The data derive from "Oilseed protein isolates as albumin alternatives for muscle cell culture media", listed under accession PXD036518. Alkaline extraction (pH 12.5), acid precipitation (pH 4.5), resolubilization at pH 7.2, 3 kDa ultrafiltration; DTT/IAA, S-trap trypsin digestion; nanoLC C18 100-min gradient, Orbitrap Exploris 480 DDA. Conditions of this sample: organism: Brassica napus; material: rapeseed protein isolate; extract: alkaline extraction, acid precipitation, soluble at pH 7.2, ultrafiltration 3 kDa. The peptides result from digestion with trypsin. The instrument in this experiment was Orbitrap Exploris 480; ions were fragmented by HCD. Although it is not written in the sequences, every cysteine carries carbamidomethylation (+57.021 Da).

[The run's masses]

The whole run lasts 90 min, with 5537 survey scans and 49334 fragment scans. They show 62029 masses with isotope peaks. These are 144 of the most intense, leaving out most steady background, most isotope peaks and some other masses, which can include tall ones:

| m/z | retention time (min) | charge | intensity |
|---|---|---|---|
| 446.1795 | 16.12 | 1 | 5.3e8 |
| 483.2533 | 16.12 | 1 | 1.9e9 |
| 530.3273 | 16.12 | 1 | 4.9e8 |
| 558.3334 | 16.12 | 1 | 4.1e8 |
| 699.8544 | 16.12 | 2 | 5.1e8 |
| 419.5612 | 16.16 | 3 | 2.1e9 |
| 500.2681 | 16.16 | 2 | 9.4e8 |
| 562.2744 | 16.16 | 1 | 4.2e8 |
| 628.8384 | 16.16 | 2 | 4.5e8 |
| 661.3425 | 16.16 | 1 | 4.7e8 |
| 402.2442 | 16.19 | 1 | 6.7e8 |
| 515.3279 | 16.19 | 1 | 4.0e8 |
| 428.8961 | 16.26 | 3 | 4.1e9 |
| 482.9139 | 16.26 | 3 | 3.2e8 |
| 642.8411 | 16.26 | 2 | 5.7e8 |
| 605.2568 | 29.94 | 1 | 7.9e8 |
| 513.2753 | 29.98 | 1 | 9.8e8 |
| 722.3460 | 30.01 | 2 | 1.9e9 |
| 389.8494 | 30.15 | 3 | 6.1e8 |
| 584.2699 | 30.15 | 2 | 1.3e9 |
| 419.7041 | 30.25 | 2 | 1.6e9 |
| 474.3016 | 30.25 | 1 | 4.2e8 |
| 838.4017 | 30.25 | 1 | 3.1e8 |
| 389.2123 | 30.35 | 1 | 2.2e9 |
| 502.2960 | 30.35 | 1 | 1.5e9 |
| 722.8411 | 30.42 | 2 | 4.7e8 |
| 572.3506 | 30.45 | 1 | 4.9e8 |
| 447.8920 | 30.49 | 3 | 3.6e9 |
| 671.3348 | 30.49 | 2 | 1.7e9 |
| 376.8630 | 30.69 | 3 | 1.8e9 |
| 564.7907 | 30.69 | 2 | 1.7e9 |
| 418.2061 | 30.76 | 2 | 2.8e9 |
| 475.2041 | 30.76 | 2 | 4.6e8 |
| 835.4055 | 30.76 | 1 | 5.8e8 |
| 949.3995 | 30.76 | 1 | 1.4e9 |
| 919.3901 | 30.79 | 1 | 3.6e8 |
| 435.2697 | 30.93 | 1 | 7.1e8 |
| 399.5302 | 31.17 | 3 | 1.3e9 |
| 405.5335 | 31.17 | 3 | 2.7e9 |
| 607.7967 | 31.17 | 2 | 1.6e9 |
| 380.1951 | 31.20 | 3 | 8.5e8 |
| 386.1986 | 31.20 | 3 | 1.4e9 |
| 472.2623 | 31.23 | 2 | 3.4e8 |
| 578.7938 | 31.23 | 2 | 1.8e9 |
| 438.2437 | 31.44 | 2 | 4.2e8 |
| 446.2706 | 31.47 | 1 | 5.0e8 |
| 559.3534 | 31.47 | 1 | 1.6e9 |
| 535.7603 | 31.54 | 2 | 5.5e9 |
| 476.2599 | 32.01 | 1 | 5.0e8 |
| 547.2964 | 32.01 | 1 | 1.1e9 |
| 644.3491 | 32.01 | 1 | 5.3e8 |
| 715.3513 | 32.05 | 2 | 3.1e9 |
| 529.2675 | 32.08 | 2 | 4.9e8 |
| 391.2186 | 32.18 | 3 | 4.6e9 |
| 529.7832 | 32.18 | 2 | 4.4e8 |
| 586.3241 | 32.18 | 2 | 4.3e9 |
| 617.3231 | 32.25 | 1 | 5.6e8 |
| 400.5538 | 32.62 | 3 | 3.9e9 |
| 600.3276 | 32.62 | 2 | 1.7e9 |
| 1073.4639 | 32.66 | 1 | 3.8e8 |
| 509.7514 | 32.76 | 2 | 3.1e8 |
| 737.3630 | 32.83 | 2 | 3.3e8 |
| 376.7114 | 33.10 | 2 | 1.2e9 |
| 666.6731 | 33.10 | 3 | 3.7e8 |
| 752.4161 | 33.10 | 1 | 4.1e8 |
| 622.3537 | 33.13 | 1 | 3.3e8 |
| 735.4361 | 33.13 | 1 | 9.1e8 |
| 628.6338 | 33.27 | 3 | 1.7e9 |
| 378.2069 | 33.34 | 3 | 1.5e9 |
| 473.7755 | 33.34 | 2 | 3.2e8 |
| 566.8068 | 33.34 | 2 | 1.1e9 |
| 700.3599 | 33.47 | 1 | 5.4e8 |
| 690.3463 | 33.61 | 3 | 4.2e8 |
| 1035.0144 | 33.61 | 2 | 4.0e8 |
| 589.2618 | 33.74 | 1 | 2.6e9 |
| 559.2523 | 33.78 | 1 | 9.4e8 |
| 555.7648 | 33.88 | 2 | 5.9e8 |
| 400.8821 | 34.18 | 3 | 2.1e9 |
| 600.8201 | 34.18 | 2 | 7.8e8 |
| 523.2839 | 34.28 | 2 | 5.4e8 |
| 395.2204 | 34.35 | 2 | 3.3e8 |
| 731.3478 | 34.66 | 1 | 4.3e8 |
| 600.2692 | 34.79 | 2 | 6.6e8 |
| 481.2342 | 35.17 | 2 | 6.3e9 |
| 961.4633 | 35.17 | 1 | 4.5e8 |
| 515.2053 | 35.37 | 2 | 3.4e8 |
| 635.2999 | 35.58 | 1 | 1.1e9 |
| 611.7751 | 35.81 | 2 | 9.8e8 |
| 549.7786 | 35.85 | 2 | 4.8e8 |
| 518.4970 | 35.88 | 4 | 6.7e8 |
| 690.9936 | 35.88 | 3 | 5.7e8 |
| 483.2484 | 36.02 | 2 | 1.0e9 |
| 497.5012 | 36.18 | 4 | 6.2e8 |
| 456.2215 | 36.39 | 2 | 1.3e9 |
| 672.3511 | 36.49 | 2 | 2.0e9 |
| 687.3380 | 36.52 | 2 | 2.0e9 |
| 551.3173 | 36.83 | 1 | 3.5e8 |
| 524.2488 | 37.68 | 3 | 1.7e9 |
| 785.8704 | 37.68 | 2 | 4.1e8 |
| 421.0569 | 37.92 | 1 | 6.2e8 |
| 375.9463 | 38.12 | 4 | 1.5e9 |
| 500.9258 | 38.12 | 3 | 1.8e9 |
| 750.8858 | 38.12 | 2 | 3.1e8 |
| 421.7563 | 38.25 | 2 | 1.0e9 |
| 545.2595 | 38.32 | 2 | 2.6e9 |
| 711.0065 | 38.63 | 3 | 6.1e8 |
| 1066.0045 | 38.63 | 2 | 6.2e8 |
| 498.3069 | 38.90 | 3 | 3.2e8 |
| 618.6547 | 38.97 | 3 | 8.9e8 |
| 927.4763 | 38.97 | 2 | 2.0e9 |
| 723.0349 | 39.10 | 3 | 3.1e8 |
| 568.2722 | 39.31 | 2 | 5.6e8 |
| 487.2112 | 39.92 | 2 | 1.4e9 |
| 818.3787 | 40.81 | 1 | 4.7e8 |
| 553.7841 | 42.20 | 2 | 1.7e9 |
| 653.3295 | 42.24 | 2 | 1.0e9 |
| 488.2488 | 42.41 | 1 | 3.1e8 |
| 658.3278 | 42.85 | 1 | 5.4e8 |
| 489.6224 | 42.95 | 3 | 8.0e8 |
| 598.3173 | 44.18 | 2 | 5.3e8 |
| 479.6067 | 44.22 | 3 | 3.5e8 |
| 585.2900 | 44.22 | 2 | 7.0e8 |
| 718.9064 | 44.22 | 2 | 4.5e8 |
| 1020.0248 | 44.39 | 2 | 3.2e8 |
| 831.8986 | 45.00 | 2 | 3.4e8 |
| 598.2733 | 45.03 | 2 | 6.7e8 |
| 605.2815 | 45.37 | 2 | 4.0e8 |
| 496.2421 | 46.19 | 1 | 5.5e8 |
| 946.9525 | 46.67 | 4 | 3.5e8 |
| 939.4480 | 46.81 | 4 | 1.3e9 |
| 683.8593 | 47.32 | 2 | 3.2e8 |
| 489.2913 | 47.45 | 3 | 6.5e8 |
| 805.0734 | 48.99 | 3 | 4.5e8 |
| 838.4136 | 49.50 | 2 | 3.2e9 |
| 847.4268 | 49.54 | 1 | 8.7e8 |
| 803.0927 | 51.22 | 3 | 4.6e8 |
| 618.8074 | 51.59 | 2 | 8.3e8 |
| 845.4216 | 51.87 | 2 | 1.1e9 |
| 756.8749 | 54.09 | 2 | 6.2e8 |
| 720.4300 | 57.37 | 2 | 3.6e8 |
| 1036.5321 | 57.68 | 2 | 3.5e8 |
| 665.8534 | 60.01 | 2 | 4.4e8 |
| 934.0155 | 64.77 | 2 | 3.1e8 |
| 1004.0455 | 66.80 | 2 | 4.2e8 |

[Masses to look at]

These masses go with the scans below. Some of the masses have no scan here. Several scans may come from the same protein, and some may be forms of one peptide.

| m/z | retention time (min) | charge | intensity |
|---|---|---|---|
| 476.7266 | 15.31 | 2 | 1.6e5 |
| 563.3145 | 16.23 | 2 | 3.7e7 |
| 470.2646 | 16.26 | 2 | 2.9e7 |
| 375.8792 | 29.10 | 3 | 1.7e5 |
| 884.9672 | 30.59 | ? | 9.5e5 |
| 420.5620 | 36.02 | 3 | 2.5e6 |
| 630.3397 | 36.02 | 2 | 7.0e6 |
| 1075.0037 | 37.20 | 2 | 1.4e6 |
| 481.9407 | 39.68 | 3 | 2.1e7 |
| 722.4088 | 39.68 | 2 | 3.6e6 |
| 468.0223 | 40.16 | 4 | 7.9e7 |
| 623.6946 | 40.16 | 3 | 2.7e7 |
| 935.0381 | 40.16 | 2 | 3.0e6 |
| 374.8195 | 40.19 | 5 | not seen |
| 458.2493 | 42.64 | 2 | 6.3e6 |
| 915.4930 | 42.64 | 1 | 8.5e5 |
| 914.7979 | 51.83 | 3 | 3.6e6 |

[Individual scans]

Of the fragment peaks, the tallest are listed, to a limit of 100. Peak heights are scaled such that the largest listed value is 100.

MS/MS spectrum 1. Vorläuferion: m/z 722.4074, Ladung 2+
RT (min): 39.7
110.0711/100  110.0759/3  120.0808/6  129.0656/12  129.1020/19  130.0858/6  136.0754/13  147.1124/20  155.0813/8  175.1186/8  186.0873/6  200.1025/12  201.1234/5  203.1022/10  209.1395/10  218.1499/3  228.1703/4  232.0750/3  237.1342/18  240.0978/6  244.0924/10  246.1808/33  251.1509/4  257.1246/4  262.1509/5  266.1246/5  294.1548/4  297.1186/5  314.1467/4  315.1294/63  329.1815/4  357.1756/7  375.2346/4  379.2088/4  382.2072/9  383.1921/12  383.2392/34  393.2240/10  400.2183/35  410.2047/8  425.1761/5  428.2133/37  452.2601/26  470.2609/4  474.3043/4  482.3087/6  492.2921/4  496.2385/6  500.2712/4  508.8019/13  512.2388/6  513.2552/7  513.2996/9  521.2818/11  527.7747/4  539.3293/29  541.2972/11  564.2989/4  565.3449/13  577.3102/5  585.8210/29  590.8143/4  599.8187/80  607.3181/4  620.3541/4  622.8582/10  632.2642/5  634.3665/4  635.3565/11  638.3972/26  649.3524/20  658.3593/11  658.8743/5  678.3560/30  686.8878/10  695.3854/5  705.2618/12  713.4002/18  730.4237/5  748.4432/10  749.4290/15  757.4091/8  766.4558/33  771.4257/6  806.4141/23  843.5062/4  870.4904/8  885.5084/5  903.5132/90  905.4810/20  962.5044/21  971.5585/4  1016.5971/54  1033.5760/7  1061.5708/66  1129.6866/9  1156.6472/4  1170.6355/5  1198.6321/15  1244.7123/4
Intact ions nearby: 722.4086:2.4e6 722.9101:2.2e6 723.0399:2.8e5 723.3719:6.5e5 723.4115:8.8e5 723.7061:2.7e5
Putative IDs:
#1 AGADILHQVGVHVK, 0.99
Protein: Jacalin-type lectin domain-containing protein (HID58_002894, A0ABQ8ENJ6)
Labelled peaks: 110.0711 imm(H), 903.5132 y8, 599.8187 b12++, 1061.5708 b11, 315.1294 b4, 1016.5971 y9, 428.2133 b5, 400.2183 a5, 383.2392 y3, 246.1808 y2, 766.4558 y7, 678.3560 b7, 539.3293 y5, 452.2601 y8++, 638.3972 y6, 806.4141 b8, 962.5044 b10, 905.4810 b9, 147.1124 y1, 649.3524 b13++, 129.1020 y1-H2O, 713.4002 p-H2O++, 237.1342 int. VH, 1198.6321 b12, 749.4290 y7-NH3, 508.8019 y9++, 565.3449 y10++, 129.0656 b2, 200.1025 b3, 541.2972 b6, 622.8582 y11++, 686.8878 y13++, 209.1395 int. VH-CO, 393.2240 int. VGVH, 244.0924 int. GAD, 1129.6866 y10, 513.2996 a6, 410.2047 b5-H2O, 357.1756 int. GADI, 1033.5760 a11, 130.0858 y1-NH3, 482.3087 y4, 1170.6355 a12, 297.1186 b4-H2O, 266.1246 int. HQ, 294.1548 int. GVH, 228.1703 y2-H2O, 492.2921 int. ILHQ, 590.8143 b12-H2O++, 251.1509 int. LH, 1244.7123 y11, 379.2088 int. LHQ
Looks chimeric with: QQGQQQGQQGQQLQQVISR/3 at m/z 723.03, with 175.1186 y1, 257.1246 b2, 262.1509 y2, 314.1467 b3, 375.2346 y3, 474.3043 y4, 730.4237 y6, 843.5062 y7, 971.5585 y8, 1156.6472 y10

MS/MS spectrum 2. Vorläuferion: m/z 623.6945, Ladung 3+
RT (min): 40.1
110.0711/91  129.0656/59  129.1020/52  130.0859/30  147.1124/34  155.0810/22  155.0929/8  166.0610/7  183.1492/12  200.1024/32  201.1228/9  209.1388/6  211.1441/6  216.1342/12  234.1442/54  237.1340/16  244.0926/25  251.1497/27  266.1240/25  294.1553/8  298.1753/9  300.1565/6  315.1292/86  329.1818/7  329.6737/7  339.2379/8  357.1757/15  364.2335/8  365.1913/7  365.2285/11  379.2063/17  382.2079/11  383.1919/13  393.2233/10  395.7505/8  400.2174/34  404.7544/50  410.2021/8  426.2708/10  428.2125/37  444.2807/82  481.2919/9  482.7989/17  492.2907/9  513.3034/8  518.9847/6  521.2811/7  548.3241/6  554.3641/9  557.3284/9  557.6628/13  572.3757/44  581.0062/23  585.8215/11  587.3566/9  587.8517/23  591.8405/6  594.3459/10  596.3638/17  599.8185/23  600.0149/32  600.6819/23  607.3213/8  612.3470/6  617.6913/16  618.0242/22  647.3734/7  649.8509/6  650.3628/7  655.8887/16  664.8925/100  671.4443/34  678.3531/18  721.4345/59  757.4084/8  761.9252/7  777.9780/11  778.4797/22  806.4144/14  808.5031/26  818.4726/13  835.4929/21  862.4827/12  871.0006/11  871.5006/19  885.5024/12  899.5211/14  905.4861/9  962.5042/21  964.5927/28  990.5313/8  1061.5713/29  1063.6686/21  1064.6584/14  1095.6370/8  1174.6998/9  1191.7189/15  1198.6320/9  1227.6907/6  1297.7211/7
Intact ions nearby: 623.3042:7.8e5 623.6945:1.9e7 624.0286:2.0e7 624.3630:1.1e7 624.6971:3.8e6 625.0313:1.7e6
Relative to scan 1, this peptide measures about 425.26 Da heavier. The peaks in common include that scan's b7, b8, b9, b10, b11, b12, b12++ and y1. Moved by the same mass: that scan's y2 to 671.4443 (y6 here), y3 to 808.5031 (y7 here), y5 to 964.5927 (y9 here), y6 to 1063.6686 (y10 here), y7 to 1191.7189 (y11 here).
Putative IDs:
#1 AGADILHQVGVHVKPISK, 0.99
Protein: Jacalin-type lectin domain-containing protein (HID58_002894, A0ABQ8ENJ6)
Labelled peaks: 664.8925 y12++, 110.0711 imm(H), 315.1292 b4, 444.2807 y4, 129.0656 b2, 721.4345 y13++, 234.1442 y2, 129.1020 y1-H2O, 404.7544 y7++, 572.3757 y5, 428.2125 b5, 400.2174 a5, 671.4443 y6, 147.1124 y1, 200.1024 b3, 600.0149 y17+++, 130.0859 y1-NH3, 1061.5713 b11, 964.5927 y9, 251.1497 int. LH, 808.5031 y7, 266.1240 int. HQ, 244.0926 int. GAD, 581.0062 y16+++, 587.8517 y11-NH3++, 599.8185 b12++, 618.0242 p-NH3+++, 1063.6686 y10, 835.4929 y15++, 962.5042 b10, 871.5006 y16++ isotope, 678.3531 b7, 379.2063 int. LHQ, 482.7989 y9++, 596.3638 y11++, 237.1340 int. VH, 617.6913 p-H2O+++, 655.8887 y12-H2O++, 1191.7189 y11, 357.1757 int. GADI, 806.4144 b8, 899.5211 y17++, 557.6628 y15+++ isotope, 818.4726 b16++, 216.1342 y2-H2O, 183.1492 int. PI-CO, 365.2285 int. HVK, 871.0006 y16++, 777.9780 y14++, 426.2708 y4-H2O, 393.2233 int. VGVH, 557.3284 y15+++, 1198.6320 b12, 1174.6998 y11-NH3, 298.1753 int. PIS, 201.1228 int. IS, 905.4861 b9, 587.3566 y11-H2O++, 554.3641 y5-H2O, 492.2907 int. ILHQ, 410.2021 b5-H2O, 294.1553 int. GVH, 395.7505 y7-H2O++, 364.2335 int. ILH, 339.2379 int. KPI, 650.3628 a7, 761.9252 b15++, 365.1913 int. HQV, 300.1565 int. ADI, 209.1388 int. VH-CO, 211.1441 int. PI

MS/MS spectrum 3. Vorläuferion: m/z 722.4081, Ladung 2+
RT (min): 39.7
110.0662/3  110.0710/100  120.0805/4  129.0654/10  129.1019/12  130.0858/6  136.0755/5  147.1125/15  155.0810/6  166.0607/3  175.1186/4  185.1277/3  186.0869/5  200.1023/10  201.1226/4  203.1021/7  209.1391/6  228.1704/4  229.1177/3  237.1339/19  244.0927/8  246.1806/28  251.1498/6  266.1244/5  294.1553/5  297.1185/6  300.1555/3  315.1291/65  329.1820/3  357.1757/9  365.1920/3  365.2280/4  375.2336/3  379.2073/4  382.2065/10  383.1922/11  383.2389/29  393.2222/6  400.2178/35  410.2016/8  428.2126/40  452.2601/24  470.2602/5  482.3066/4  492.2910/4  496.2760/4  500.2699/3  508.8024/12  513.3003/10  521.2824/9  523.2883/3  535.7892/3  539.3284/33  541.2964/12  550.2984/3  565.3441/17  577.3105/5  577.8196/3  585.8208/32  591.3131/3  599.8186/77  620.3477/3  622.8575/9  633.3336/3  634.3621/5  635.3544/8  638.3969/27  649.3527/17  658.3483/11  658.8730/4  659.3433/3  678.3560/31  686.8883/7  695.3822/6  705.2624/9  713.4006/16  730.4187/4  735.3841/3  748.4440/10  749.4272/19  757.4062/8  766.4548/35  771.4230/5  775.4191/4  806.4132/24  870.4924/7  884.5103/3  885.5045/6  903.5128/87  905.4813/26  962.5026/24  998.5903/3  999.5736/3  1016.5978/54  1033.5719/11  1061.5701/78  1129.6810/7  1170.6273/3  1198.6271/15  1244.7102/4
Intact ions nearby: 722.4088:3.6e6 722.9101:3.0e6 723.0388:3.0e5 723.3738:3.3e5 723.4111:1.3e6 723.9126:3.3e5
Same precursor as scan 1 and at about the same time. The peaks in common include that scan's y8++, y9, y9++, y10, y10++, y11, y11++ and y13++.
Putative IDs:
#1 AGADILHQVGVHVK, 0.99
Protein: Jacalin-type lectin domain-containing protein (HID58_002894, A0ABQ8ENJ6)
Labelled peaks: 110.0710 imm(H), 903.5128 y8, 1061.5701 b11, 599.8186 b12++, 315.1291 b4, 1016.5978 y9, 428.2126 b5, 766.4548 y7, 400.2178 a5, 539.3284 y5, 678.3560 b7, 383.2389 y3, 246.1806 y2, 638.3969 y6, 905.4813 b9, 806.4132 b8, 962.5026 b10, 452.2601 y8++, 749.4272 y7-NH3, 237.1339 int. VH, 649.3527 b13++, 565.3441 y10++, 713.4006 p-H2O++, 147.1125 y1, 1198.6271 b12, 129.1019 y1-H2O, 508.8024 y9++, 541.2964 b6, 1033.5719 a11, 200.1023 b3, 129.0654 b2, 513.3003 a6, 622.8575 y11++, 357.1757 int. GADI, 244.0927 int. GAD, 410.2016 b5-H2O, 686.8883 y13++, 1129.6810 y10, 130.0858 y1-NH3, 209.1391 int. VH-CO, 393.2222 int. VGVH, 297.1185 b4-H2O, 251.1498 int. LH, 294.1553 int. GVH, 266.1244 int. HQ, 365.2280 y3-H2O, 1244.7102 y11, 492.2910 int. ILHQ, 482.3066 y4, 228.1704 y2-H2O, 201.1226 int. DI-CO, 379.2073 int. LHQ, 365.1920 int. HQV, 523.2883 b6-H2O, 300.1555 int. ADI, 999.5736 y9-NH3, 1170.6273 a12, 229.1177 int. DI

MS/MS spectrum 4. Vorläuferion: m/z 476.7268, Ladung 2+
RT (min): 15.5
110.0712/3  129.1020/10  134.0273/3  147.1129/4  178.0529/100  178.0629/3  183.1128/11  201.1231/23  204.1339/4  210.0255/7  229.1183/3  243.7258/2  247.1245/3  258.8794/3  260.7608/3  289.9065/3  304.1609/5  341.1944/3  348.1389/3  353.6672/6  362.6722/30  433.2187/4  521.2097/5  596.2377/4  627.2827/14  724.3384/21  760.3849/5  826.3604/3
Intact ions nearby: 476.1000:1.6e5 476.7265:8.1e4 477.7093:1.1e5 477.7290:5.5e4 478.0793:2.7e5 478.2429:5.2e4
Putative IDs:
#1 EVPGNDHGK, 0.99
Protein: Jacalin-type lectin domain-containing protein (HID58_002894, A0ABQ8ENJ6)
Labelled peaks: 362.6722 y7++, 201.1231 a2, 724.3384 y7, 627.2827 y6, 129.1020 y1-H2O, 353.6672 y7-H2O++, 521.2097 int. PGNDH, 204.1339 y2, 147.1129 y1, 229.1183 b2, 341.1944 y3, 110.0712 imm(H)

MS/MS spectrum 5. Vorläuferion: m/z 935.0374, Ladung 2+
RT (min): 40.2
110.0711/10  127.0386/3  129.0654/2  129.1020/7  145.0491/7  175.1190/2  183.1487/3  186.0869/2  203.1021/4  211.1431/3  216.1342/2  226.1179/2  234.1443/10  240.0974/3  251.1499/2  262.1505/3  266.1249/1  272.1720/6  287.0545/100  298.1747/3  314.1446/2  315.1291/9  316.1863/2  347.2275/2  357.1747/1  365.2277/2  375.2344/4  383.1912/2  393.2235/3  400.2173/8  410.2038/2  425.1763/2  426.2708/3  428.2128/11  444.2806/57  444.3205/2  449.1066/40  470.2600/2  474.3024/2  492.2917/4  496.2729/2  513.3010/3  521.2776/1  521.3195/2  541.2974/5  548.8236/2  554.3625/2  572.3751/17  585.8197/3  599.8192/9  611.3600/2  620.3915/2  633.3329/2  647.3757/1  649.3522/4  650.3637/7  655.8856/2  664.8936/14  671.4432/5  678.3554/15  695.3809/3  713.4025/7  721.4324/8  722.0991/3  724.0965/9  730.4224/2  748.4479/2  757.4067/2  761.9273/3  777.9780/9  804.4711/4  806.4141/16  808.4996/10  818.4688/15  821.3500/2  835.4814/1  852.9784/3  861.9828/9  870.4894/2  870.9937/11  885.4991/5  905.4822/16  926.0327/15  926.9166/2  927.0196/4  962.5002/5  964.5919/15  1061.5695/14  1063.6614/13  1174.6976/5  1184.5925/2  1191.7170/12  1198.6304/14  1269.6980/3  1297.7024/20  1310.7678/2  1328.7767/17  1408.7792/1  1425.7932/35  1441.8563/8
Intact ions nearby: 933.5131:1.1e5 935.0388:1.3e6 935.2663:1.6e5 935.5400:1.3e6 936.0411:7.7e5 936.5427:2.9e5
Same neutral mass as scan 2, at another charge and at about the same time. The peaks in common include scan 2's y7, y9, y10, y11, y12++, y13++, y14++ and y15++.
Putative IDs:
#1 AGADILHQVGVHVKPISK, 0.99
Protein: Jacalin-type lectin domain-containing protein (HID58_002894, A0ABQ8ENJ6)
Labelled peaks: 444.2806 y4, 1425.7932 b14, 1297.7024 b13, 1328.7767 y12, 572.3751 y5, 905.4822 b9, 806.4141 b8, 964.5919 y9, 818.4688 b16++, 926.0327 p-H2O++, 678.3554 b7, 1061.5695 b11, 664.8936 y12++, 1198.6304 b12, 1063.6614 y10, 1191.7170 y11, 428.2128 b5, 234.1443 y2, 110.0711 imm(H), 808.4996 y7, 777.9780 y14++, 315.1291 b4, 861.9828 b17++, 599.8192 b12++, 1441.8563 y13, 721.4324 y13++, 400.2173 a5, 650.3637 a7, 129.1020 y1-H2O, 713.4025 b14++, 541.2974 b6, 1174.6976 y11-NH3, 671.4432 y6, 962.5002 b10, 492.2917 int. ILHQ, 649.3522 b13++, 1269.6980 a13, 426.2708 y4-H2O, 393.2235 int. VGVH, 761.9273 b15++, 513.3010 a6, 852.9784 b17-H2O++, 183.1487 int. PI-CO, 211.1431 int. PI, 298.1747 int. PIS, 554.3625 y5-H2O, 365.2277 int. HVK, 1310.7678 y12-H2O, 410.2038 b5-H2O, 251.1499 int. LH, 216.1342 y2-H2O, 655.8856 y12-H2O++, 347.2275 y3, 129.0654 b2, 835.4814 y15++, 266.1249 int. HQ, 357.1747 int. GADI

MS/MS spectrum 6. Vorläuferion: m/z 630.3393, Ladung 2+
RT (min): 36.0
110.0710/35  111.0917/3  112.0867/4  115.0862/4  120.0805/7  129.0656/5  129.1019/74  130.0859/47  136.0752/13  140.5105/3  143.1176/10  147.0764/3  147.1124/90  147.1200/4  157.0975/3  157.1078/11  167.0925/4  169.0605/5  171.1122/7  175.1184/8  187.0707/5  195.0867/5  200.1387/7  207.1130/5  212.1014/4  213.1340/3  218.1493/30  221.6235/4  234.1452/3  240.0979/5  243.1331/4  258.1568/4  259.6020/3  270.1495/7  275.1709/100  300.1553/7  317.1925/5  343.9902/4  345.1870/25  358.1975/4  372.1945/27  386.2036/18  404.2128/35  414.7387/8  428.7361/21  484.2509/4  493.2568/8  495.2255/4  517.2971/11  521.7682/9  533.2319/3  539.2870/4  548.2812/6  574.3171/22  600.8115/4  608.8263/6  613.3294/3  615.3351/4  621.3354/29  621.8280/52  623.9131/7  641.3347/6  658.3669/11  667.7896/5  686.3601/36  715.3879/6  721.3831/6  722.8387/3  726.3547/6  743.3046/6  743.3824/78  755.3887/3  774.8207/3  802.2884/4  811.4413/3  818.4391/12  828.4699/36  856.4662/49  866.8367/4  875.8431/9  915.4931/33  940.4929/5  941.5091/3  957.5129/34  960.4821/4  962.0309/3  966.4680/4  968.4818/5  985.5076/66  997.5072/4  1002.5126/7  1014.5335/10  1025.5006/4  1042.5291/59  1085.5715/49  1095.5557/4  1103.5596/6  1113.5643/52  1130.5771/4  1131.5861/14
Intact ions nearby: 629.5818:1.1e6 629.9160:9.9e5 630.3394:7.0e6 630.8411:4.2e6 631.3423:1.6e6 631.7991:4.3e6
Putative IDs:
#1 RTSPPFGLEGAK, 0.99
Protein: Jacalin-type lectin domain-containing protein (HID58_002894, A0ABQ8ENJ6)
Labelled peaks: 275.1709 y3, 147.1124 y1, 743.3824 b7, 129.1019 y1-H2O, 985.5076 b9, 1042.5291 b10, 621.8280 p-NH3++, 1113.5643 b11, 856.4662 b8, 1085.5715 a11, 130.0859 y1-NH3, 686.3601 b6, 828.4699 a8, 404.2128 y4, 957.5129 a9, 915.4931 y9, 218.1493 y2, 621.3354 p-H2O++, 372.1945 b7++, 345.1870 b3, 574.3171 y6, 428.7361 b8++, 386.2036 y4-H2O, 818.4391 y8, 658.3669 a6, 517.2971 y5, 1014.5335 a10, 143.1176 int. GL-CO, 521.7682 b10++, 493.2568 b9++, 200.1387 y2-H2O, 120.0805 imm(F), 300.1553 int. GLE, 171.1122 int. GL, 548.2812 b11-H2O++, 721.3831 y7, 726.3547 b7-NH3, 715.3879 a7, 129.0656 int. GA, 317.1925 a3, 187.0707 int. EG, 968.4818 b9-NH3, 169.0605 int. EG-H2O, 258.1568 b2, 1095.5557 b11-H2O, 484.2509 b9-H2O++, 539.2870 b5, 112.0867 imm(R-NH3), 243.1331 int. LE, 1025.5006 b10-NH3

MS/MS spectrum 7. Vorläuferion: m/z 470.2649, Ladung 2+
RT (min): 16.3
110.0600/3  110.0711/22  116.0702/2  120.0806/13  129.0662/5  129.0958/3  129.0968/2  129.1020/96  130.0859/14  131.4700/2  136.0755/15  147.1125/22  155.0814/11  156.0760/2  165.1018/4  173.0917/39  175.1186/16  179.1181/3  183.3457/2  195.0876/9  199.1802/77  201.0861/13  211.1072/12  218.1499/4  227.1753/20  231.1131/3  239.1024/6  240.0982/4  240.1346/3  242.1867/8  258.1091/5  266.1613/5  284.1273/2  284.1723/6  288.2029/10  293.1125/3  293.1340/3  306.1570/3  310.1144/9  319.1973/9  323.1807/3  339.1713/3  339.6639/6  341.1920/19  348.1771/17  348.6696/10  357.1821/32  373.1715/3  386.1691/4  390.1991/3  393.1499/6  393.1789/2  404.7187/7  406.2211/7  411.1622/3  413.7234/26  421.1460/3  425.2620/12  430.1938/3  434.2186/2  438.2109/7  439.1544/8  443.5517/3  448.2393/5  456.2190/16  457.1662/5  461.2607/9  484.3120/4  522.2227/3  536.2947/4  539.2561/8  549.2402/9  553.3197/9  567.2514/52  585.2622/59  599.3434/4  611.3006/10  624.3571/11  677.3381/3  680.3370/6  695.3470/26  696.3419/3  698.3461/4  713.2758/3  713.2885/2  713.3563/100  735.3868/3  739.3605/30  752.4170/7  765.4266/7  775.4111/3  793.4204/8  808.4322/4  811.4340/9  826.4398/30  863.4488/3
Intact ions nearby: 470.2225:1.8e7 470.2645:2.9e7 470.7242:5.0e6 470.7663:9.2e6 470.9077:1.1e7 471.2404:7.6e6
Putative IDs:
#1 LLKEDGHK, 0.99
Protein: Jacalin-type lectin domain-containing protein (HID58_002894, A0ABQ8ENJ6)
Labelled peaks: 713.3563 y6, 129.1020 y1-H2O, 199.1802 a2, 585.2622 y5, 567.2514 y5-H2O, 357.1821 y6++, 826.4398 y7, 695.3470 y6-H2O, 413.7234 y7++, 147.1125 y1, 110.0711 imm(H), 227.1753 b2, 341.1920 y3, 348.1771 y6-H2O++, 456.2190 y4, 130.0859 y1-NH3, 348.6696 y6-NH3++, 195.0876 int. GH, 461.2607 p-H2O++, 310.1144 int. DGH, 242.1867 int. LK, 439.1544 int. EDGH, 793.4204 b7, 404.7187 y7-H2O++, 765.4266 a7, 438.2109 y4-H2O, 284.1723 y2, 266.1613 y2-H2O, 808.4322 y7-H2O, 599.3434 b5, 484.3120 b4, 323.1807 y3-H2O, 430.1938 int. KEDG, 293.1340 y5++, 373.1715 int. KED, 775.4111 b7-H2O, 284.1273 y5-H2O++

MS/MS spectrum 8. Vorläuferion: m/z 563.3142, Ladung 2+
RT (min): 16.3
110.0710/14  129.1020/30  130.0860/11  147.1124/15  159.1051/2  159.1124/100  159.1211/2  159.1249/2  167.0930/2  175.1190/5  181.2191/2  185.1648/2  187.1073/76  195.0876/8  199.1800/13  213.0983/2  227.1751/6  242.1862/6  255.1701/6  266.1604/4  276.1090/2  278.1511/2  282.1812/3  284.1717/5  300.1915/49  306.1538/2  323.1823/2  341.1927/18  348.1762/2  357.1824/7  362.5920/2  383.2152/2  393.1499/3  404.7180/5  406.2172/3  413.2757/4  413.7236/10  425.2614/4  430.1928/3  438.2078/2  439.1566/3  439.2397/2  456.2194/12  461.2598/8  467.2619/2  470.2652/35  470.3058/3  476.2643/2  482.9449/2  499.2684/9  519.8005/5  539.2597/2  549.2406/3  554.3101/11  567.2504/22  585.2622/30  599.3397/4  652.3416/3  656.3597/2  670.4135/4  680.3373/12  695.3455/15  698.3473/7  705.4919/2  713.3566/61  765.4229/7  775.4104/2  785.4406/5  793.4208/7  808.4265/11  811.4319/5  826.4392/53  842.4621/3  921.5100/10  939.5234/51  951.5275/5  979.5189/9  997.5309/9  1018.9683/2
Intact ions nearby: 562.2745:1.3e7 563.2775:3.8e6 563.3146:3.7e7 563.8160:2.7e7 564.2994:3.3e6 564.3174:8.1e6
Compared with scan 7, the neutral mass is about 186.10 Da heavier. Recurring here: scan 7's y2, y3, y4, y5, y6, y6++, y7 and y7++. Moved by the same mass: scan 7's b2 to 413.2757 (b4 here), b4 to 670.4135 (b6 here), b5 to 785.4406 (b7 here), b7 to 979.5189 (b9 here).
Putative IDs:
#1 SVLLKEDGHK, 0.99
Protein: Jacalin-type lectin domain-containing protein (HID58_002894, A0ABQ8ENJ6)
Labelled peaks: 159.1124 a2, 187.1073 b2, 713.3566 y6, 826.4392 y7, 939.5234 y8, 300.1915 b3, 470.2652 y8++, 585.2622 y5, 129.1020 y1-H2O, 567.2504 y5-H2O, 341.1927 y3, 695.3455 y6-H2O, 147.1124 y1, 110.0710 imm(H), 199.1800 int. LL-CO, 456.2194 y4, 554.3101 p-H2O++, 130.0860 y1-NH3, 808.4265 y7-H2O, 921.5100 y8-H2O, 413.7236 y7++, 979.5189 b9, 461.2598 y8-H2O++, 195.0876 int. GH, 357.1824 y6++, 227.1751 int. LL, 242.1862 int. LK, 284.1717 y2, 785.4406 b7, 519.8005 y9++, 404.7180 y7-H2O++, 951.5275 a9, 413.2757 b4, 266.1604 y2-H2O, 670.4135 b6, 439.1566 int. EDGH, 282.1812 b3-H2O, 430.1928 int. KEDG, 842.4621 b8, 348.1762 y6-H2O++, 323.1823 y3-H2O, 438.2078 y4-H2O, 167.0930 int. GH-CO

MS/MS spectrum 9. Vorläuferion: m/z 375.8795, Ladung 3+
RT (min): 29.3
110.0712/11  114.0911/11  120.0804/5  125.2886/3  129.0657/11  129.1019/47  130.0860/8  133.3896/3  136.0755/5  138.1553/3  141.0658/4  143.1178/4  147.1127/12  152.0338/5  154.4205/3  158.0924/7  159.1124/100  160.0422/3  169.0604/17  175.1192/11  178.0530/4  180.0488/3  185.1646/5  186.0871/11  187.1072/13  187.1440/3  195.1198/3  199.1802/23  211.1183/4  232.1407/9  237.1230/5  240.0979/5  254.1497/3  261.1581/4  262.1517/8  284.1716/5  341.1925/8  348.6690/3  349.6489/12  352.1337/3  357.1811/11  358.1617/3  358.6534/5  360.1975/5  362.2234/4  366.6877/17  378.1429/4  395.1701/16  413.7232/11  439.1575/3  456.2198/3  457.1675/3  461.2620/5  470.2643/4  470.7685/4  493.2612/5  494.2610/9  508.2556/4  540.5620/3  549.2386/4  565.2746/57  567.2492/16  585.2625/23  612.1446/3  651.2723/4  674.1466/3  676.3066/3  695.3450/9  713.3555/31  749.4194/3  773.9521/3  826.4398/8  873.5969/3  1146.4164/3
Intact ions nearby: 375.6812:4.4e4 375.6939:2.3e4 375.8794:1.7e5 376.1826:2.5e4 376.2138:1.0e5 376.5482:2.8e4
The same neutral mass as scan 8, at another charge, but 13 min later. Recurring here: scan 8's y3, y4, y5, y6, y6++, y7, y7++ and y8++.
Putative IDs:
#1 SVLLKEDGHK, 0.99
Protein: Jacalin-type lectin domain-containing protein (HID58_002894, A0ABQ8ENJ6)
Labelled peaks: 159.1124 a2, 129.1019 y1-H2O, 713.3555 y6, 585.2625 y5, 567.2492 y5-H2O, 187.1072 b2, 147.1127 y1, 413.7232 y7++, 110.0712 imm(H), 357.1811 y6++, 695.3450 y6-H2O, 341.1925 y3, 130.0860 y1-NH3, 826.4398 y7, 461.2620 y8-H2O++, 284.1716 y2, 470.7685 y8++ isotope, 470.2643 y8++, 439.1575 int. EDGH, 348.6690 y6-NH3++, 456.2198 y4

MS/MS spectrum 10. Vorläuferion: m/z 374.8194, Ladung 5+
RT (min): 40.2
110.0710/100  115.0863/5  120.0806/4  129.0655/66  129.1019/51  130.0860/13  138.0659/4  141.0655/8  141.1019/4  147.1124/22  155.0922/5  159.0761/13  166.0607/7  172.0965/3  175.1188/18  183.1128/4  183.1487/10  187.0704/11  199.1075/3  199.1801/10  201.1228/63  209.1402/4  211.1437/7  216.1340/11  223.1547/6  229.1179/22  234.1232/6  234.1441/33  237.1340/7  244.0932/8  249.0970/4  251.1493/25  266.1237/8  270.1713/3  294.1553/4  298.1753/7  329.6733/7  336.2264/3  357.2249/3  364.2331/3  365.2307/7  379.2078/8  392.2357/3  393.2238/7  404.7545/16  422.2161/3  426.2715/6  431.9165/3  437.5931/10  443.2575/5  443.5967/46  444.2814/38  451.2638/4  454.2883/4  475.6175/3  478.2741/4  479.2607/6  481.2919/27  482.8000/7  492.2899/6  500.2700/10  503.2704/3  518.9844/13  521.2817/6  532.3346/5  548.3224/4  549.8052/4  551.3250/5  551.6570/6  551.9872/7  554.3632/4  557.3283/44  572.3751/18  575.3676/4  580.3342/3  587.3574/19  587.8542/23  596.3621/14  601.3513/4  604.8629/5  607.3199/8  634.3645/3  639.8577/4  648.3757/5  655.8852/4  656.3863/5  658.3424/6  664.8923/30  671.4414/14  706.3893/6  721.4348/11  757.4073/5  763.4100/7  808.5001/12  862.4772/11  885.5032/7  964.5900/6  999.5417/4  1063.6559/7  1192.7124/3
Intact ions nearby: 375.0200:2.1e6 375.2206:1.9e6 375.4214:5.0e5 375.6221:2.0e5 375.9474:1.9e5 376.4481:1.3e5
Putative IDs:
#1 AGADILHQVGVHVKPISK with an M+1 precursor, 0.99
Protein: Jacalin-type lectin domain-containing protein (HID58_002894, A0ABQ8ENJ6)
Labelled peaks: 110.0710 imm(H), 129.0655 b2, 201.1228 int. IS, 129.1019 y1-H2O, 443.5967 y12+++, 557.3283 y15+++, 444.2814 y4, 234.1441 y2, 664.8923 y12++, 481.2919 y13+++, 251.1493 int. LH, 587.8542 y11-NH3++, 147.1124 y1, 229.1179 int. DI, 587.3574 y11-H2O++, 572.3751 y5, 404.7545 y7++, 596.3621 y11++, 671.4414 y6, 518.9844 y14+++, 159.0761 int. AD-CO, 130.0860 y1-NH3, 808.5001 y7, 721.4348 y13++, 187.0704 int. AD, 216.1340 y2-H2O, 183.1487 int. PI-CO, 266.1237 int. HQ, 379.2078 int. LHQ, 244.0932 int. GAD, 298.1753 int. PIS, 393.2238 int. VGVH, 482.8000 y9++, 1063.6559 y10, 237.1340 int. VH, 365.2307 int. HVK, 211.1437 int. PI, 492.2899 int. ILHQ, 426.2715 y4-H2O, 479.2607 int. DILH, 223.1547 int. LH-CO, 964.5900 y9, 532.3346 y10++, 656.3863 y12-H2O++ isotope, 554.3632 y5-H2O, 183.1128 int. IS-H2O, 478.2741 int. LHQV, 655.8852 y12-H2O++, 294.1553 int. GVH, 209.1402 int. VH-CO, 454.2883 y8++, 270.1713 y7+++, 336.2264 y6++, 422.2161 int. HQVG, 364.2331 int. ILH

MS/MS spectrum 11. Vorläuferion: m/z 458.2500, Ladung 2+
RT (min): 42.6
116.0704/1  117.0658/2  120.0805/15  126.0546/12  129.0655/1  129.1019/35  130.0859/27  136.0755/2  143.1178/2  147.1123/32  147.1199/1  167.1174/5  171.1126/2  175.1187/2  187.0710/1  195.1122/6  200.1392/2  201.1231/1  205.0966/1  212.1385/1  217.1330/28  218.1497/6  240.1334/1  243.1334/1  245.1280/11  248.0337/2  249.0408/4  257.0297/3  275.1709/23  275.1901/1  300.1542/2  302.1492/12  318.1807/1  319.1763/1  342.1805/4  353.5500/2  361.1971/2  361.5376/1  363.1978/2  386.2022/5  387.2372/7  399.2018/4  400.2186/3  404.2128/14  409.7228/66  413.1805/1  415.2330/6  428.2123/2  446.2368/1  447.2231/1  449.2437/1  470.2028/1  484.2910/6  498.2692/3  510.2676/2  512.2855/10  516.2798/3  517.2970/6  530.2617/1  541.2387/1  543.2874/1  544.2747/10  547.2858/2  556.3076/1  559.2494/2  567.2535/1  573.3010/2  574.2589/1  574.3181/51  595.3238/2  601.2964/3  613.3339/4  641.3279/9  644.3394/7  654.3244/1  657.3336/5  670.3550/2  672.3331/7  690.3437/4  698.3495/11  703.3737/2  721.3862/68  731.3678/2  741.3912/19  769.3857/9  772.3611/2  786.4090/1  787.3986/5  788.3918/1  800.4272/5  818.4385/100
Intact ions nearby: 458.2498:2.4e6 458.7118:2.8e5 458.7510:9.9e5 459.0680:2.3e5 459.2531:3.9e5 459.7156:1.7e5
Against scan 6, this peptide measures about 344.18 Da lighter. The peaks in common include scan 6's y1, y2, y3, y4, y5, y6, y7 and y8. Shifted by that mass: scan 6's b5 to 195.1122 (b2 here), b6 to 342.1805 (b3 here), b7 to 399.2018 (b4 here), b8 to 512.2855 (b5 here), b9 to 641.3279 (b6 here).
Putative IDs:
#1 PPFGLEGAK, 0.99
Protein: Jacalin-type lectin domain-containing protein (HID58_002894, A0ABQ8ENJ6)
Labelled peaks: 818.4385 y8, 721.3862 y7, 409.7228 y8++, 574.3181 y6, 129.1019 y1-H2O, 147.1123 y1, 217.1330 int. PF-CO, 130.0859 y1-NH3, 275.1709 y3, 741.3912 a8, 120.0805 imm(F), 404.2128 y4, 302.1492 int. PFG, 245.1280 int. PF, 698.3495 b7, 512.2855 b5, 544.2747 int. PFGLE, 769.3857 b8, 641.3279 b6, 517.2970 y5, 195.1122 b2, 415.2330 int. PFGL, 218.1497 y2, 484.2910 a5, 386.2022 y4-H2O, 167.1174 a2, 800.4272 y8-H2O, 399.2018 b4, 342.1805 b3, 613.3339 a6, 601.2964 int. PFGLEG, 300.1542 int. GLE, 703.3737 y7-H2O, 171.1126 int. GL, 143.1178 int. GL-CO, 361.1971 y7++, 670.3550 a7, 200.1392 y2-H2O, 318.1807 int. FGL, 205.0966 int. FG, 201.1231 y2-NH3, 187.0710 int. EG, 556.3076 y6-H2O, 243.1334 int. LE, 129.0655 int. GA, 449.2437 p-H2O++, 447.2231 int. FGLE

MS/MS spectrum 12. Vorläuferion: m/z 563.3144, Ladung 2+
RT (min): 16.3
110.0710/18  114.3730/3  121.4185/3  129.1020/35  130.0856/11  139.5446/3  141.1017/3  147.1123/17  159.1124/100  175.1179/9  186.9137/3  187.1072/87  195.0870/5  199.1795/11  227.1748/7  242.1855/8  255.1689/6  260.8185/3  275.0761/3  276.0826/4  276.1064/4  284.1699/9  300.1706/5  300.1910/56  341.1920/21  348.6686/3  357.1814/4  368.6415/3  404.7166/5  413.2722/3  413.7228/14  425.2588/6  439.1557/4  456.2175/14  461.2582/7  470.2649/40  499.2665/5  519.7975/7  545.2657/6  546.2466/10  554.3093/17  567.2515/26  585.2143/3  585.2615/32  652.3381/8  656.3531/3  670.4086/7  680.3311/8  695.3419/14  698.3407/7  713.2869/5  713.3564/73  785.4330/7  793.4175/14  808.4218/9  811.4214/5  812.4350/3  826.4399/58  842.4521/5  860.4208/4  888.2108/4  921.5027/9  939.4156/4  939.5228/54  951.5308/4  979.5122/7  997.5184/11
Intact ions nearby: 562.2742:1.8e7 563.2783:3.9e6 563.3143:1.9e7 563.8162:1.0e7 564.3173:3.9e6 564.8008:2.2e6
Same precursor as scan 8 and at about the same time. Shared peaks include that scan's y5, y6, y6++, y7, y7++, y8, y8++ and y9++.
Putative IDs:
#1 SVLLKEDGHK, 0.99
Protein: Jacalin-type lectin domain-containing protein (HID58_002894, A0ABQ8ENJ6)
Labelled peaks: 159.1124 a2, 187.1072 b2, 713.3564 y6, 826.4399 y7, 300.1910 b3, 939.5228 y8, 470.2649 y8++, 129.1020 y1-H2O, 585.2615 y5, 567.2515 y5-H2O, 341.1920 y3, 110.0710 imm(H), 554.3093 p-H2O++, 147.1123 y1, 695.3419 y6-H2O, 413.7228 y7++, 456.2175 y4, 130.0856 y1-NH3, 199.1795 int. LL-CO, 808.4218 y7-H2O, 921.5027 y8-H2O, 284.1699 y2, 242.1855 int. LK, 227.1748 int. LL, 461.2582 y8-H2O++, 785.4330 b7, 979.5122 b9, 519.7975 y9++, 670.4086 b6, 195.0870 int. GH, 842.4521 b8, 404.7166 y7-H2O++, 439.1557 int. EDGH, 357.1814 y6++, 413.2722 b4, 348.6686 y6-NH3++

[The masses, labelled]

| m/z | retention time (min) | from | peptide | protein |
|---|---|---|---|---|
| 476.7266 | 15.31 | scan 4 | EVPGNDHGK | Jacalin-type lectin domain-containing protein (A0ABQ8ENJ6) |
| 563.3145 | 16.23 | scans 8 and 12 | SVLLKEDGHK | Jacalin-type lectin domain-containing protein (A0ABQ8ENJ6) |
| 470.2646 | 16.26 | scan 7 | LLKEDGHK | Jacalin-type lectin domain-containing protein (A0ABQ8ENJ6) |
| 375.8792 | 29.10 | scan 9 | SVLLKEDGHK | Jacalin-type lectin domain-containing protein (A0ABQ8ENJ6) |
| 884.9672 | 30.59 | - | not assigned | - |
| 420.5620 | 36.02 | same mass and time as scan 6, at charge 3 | RTSPPFGLEGAK | Jacalin-type lectin domain-containing protein (A0ABQ8ENJ6) |
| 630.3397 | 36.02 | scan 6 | RTSPPFGLEGAK | Jacalin-type lectin domain-containing protein (A0ABQ8ENJ6) |
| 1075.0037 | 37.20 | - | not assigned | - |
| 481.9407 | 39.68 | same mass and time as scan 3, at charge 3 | AGADILHQVGVHVK | Jacalin-type lectin domain-containing protein (A0ABQ8ENJ6) |
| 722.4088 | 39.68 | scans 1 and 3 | AGADILHQVGVHVK | Jacalin-type lectin domain-containing protein (A0ABQ8ENJ6) |
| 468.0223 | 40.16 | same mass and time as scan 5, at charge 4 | AGADILHQVGVHVKPISK | Jacalin-type lectin domain-containing protein (A0ABQ8ENJ6) |
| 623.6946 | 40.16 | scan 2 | AGADILHQVGVHVKPISK | Jacalin-type lectin domain-containing protein (A0ABQ8ENJ6) |
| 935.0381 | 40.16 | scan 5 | AGADILHQVGVHVKPISK | Jacalin-type lectin domain-containing protein (A0ABQ8ENJ6) |
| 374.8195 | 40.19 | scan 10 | AGADILHQVGVHVKPISK with an M+1 precursor | Jacalin-type lectin domain-containing protein (A0ABQ8ENJ6) |
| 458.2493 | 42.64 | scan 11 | PPFGLEGAK | Jacalin-type lectin domain-containing protein (A0ABQ8ENJ6) |
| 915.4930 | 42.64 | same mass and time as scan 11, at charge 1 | PPFGLEGAK | Jacalin-type lectin domain-containing protein (A0ABQ8ENJ6) |
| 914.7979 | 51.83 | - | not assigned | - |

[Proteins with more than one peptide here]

- Scans 1, 2, 3, 4, 5, 6, 7, 8, 9, 10, 11 and 12: 7 peptides of Jacalin-type lectin domain-containing protein (HID58_002894, A0ABQ8ENJ6). These scans cover residues 361-369, 414-435 and 443-460 of its 460 residues.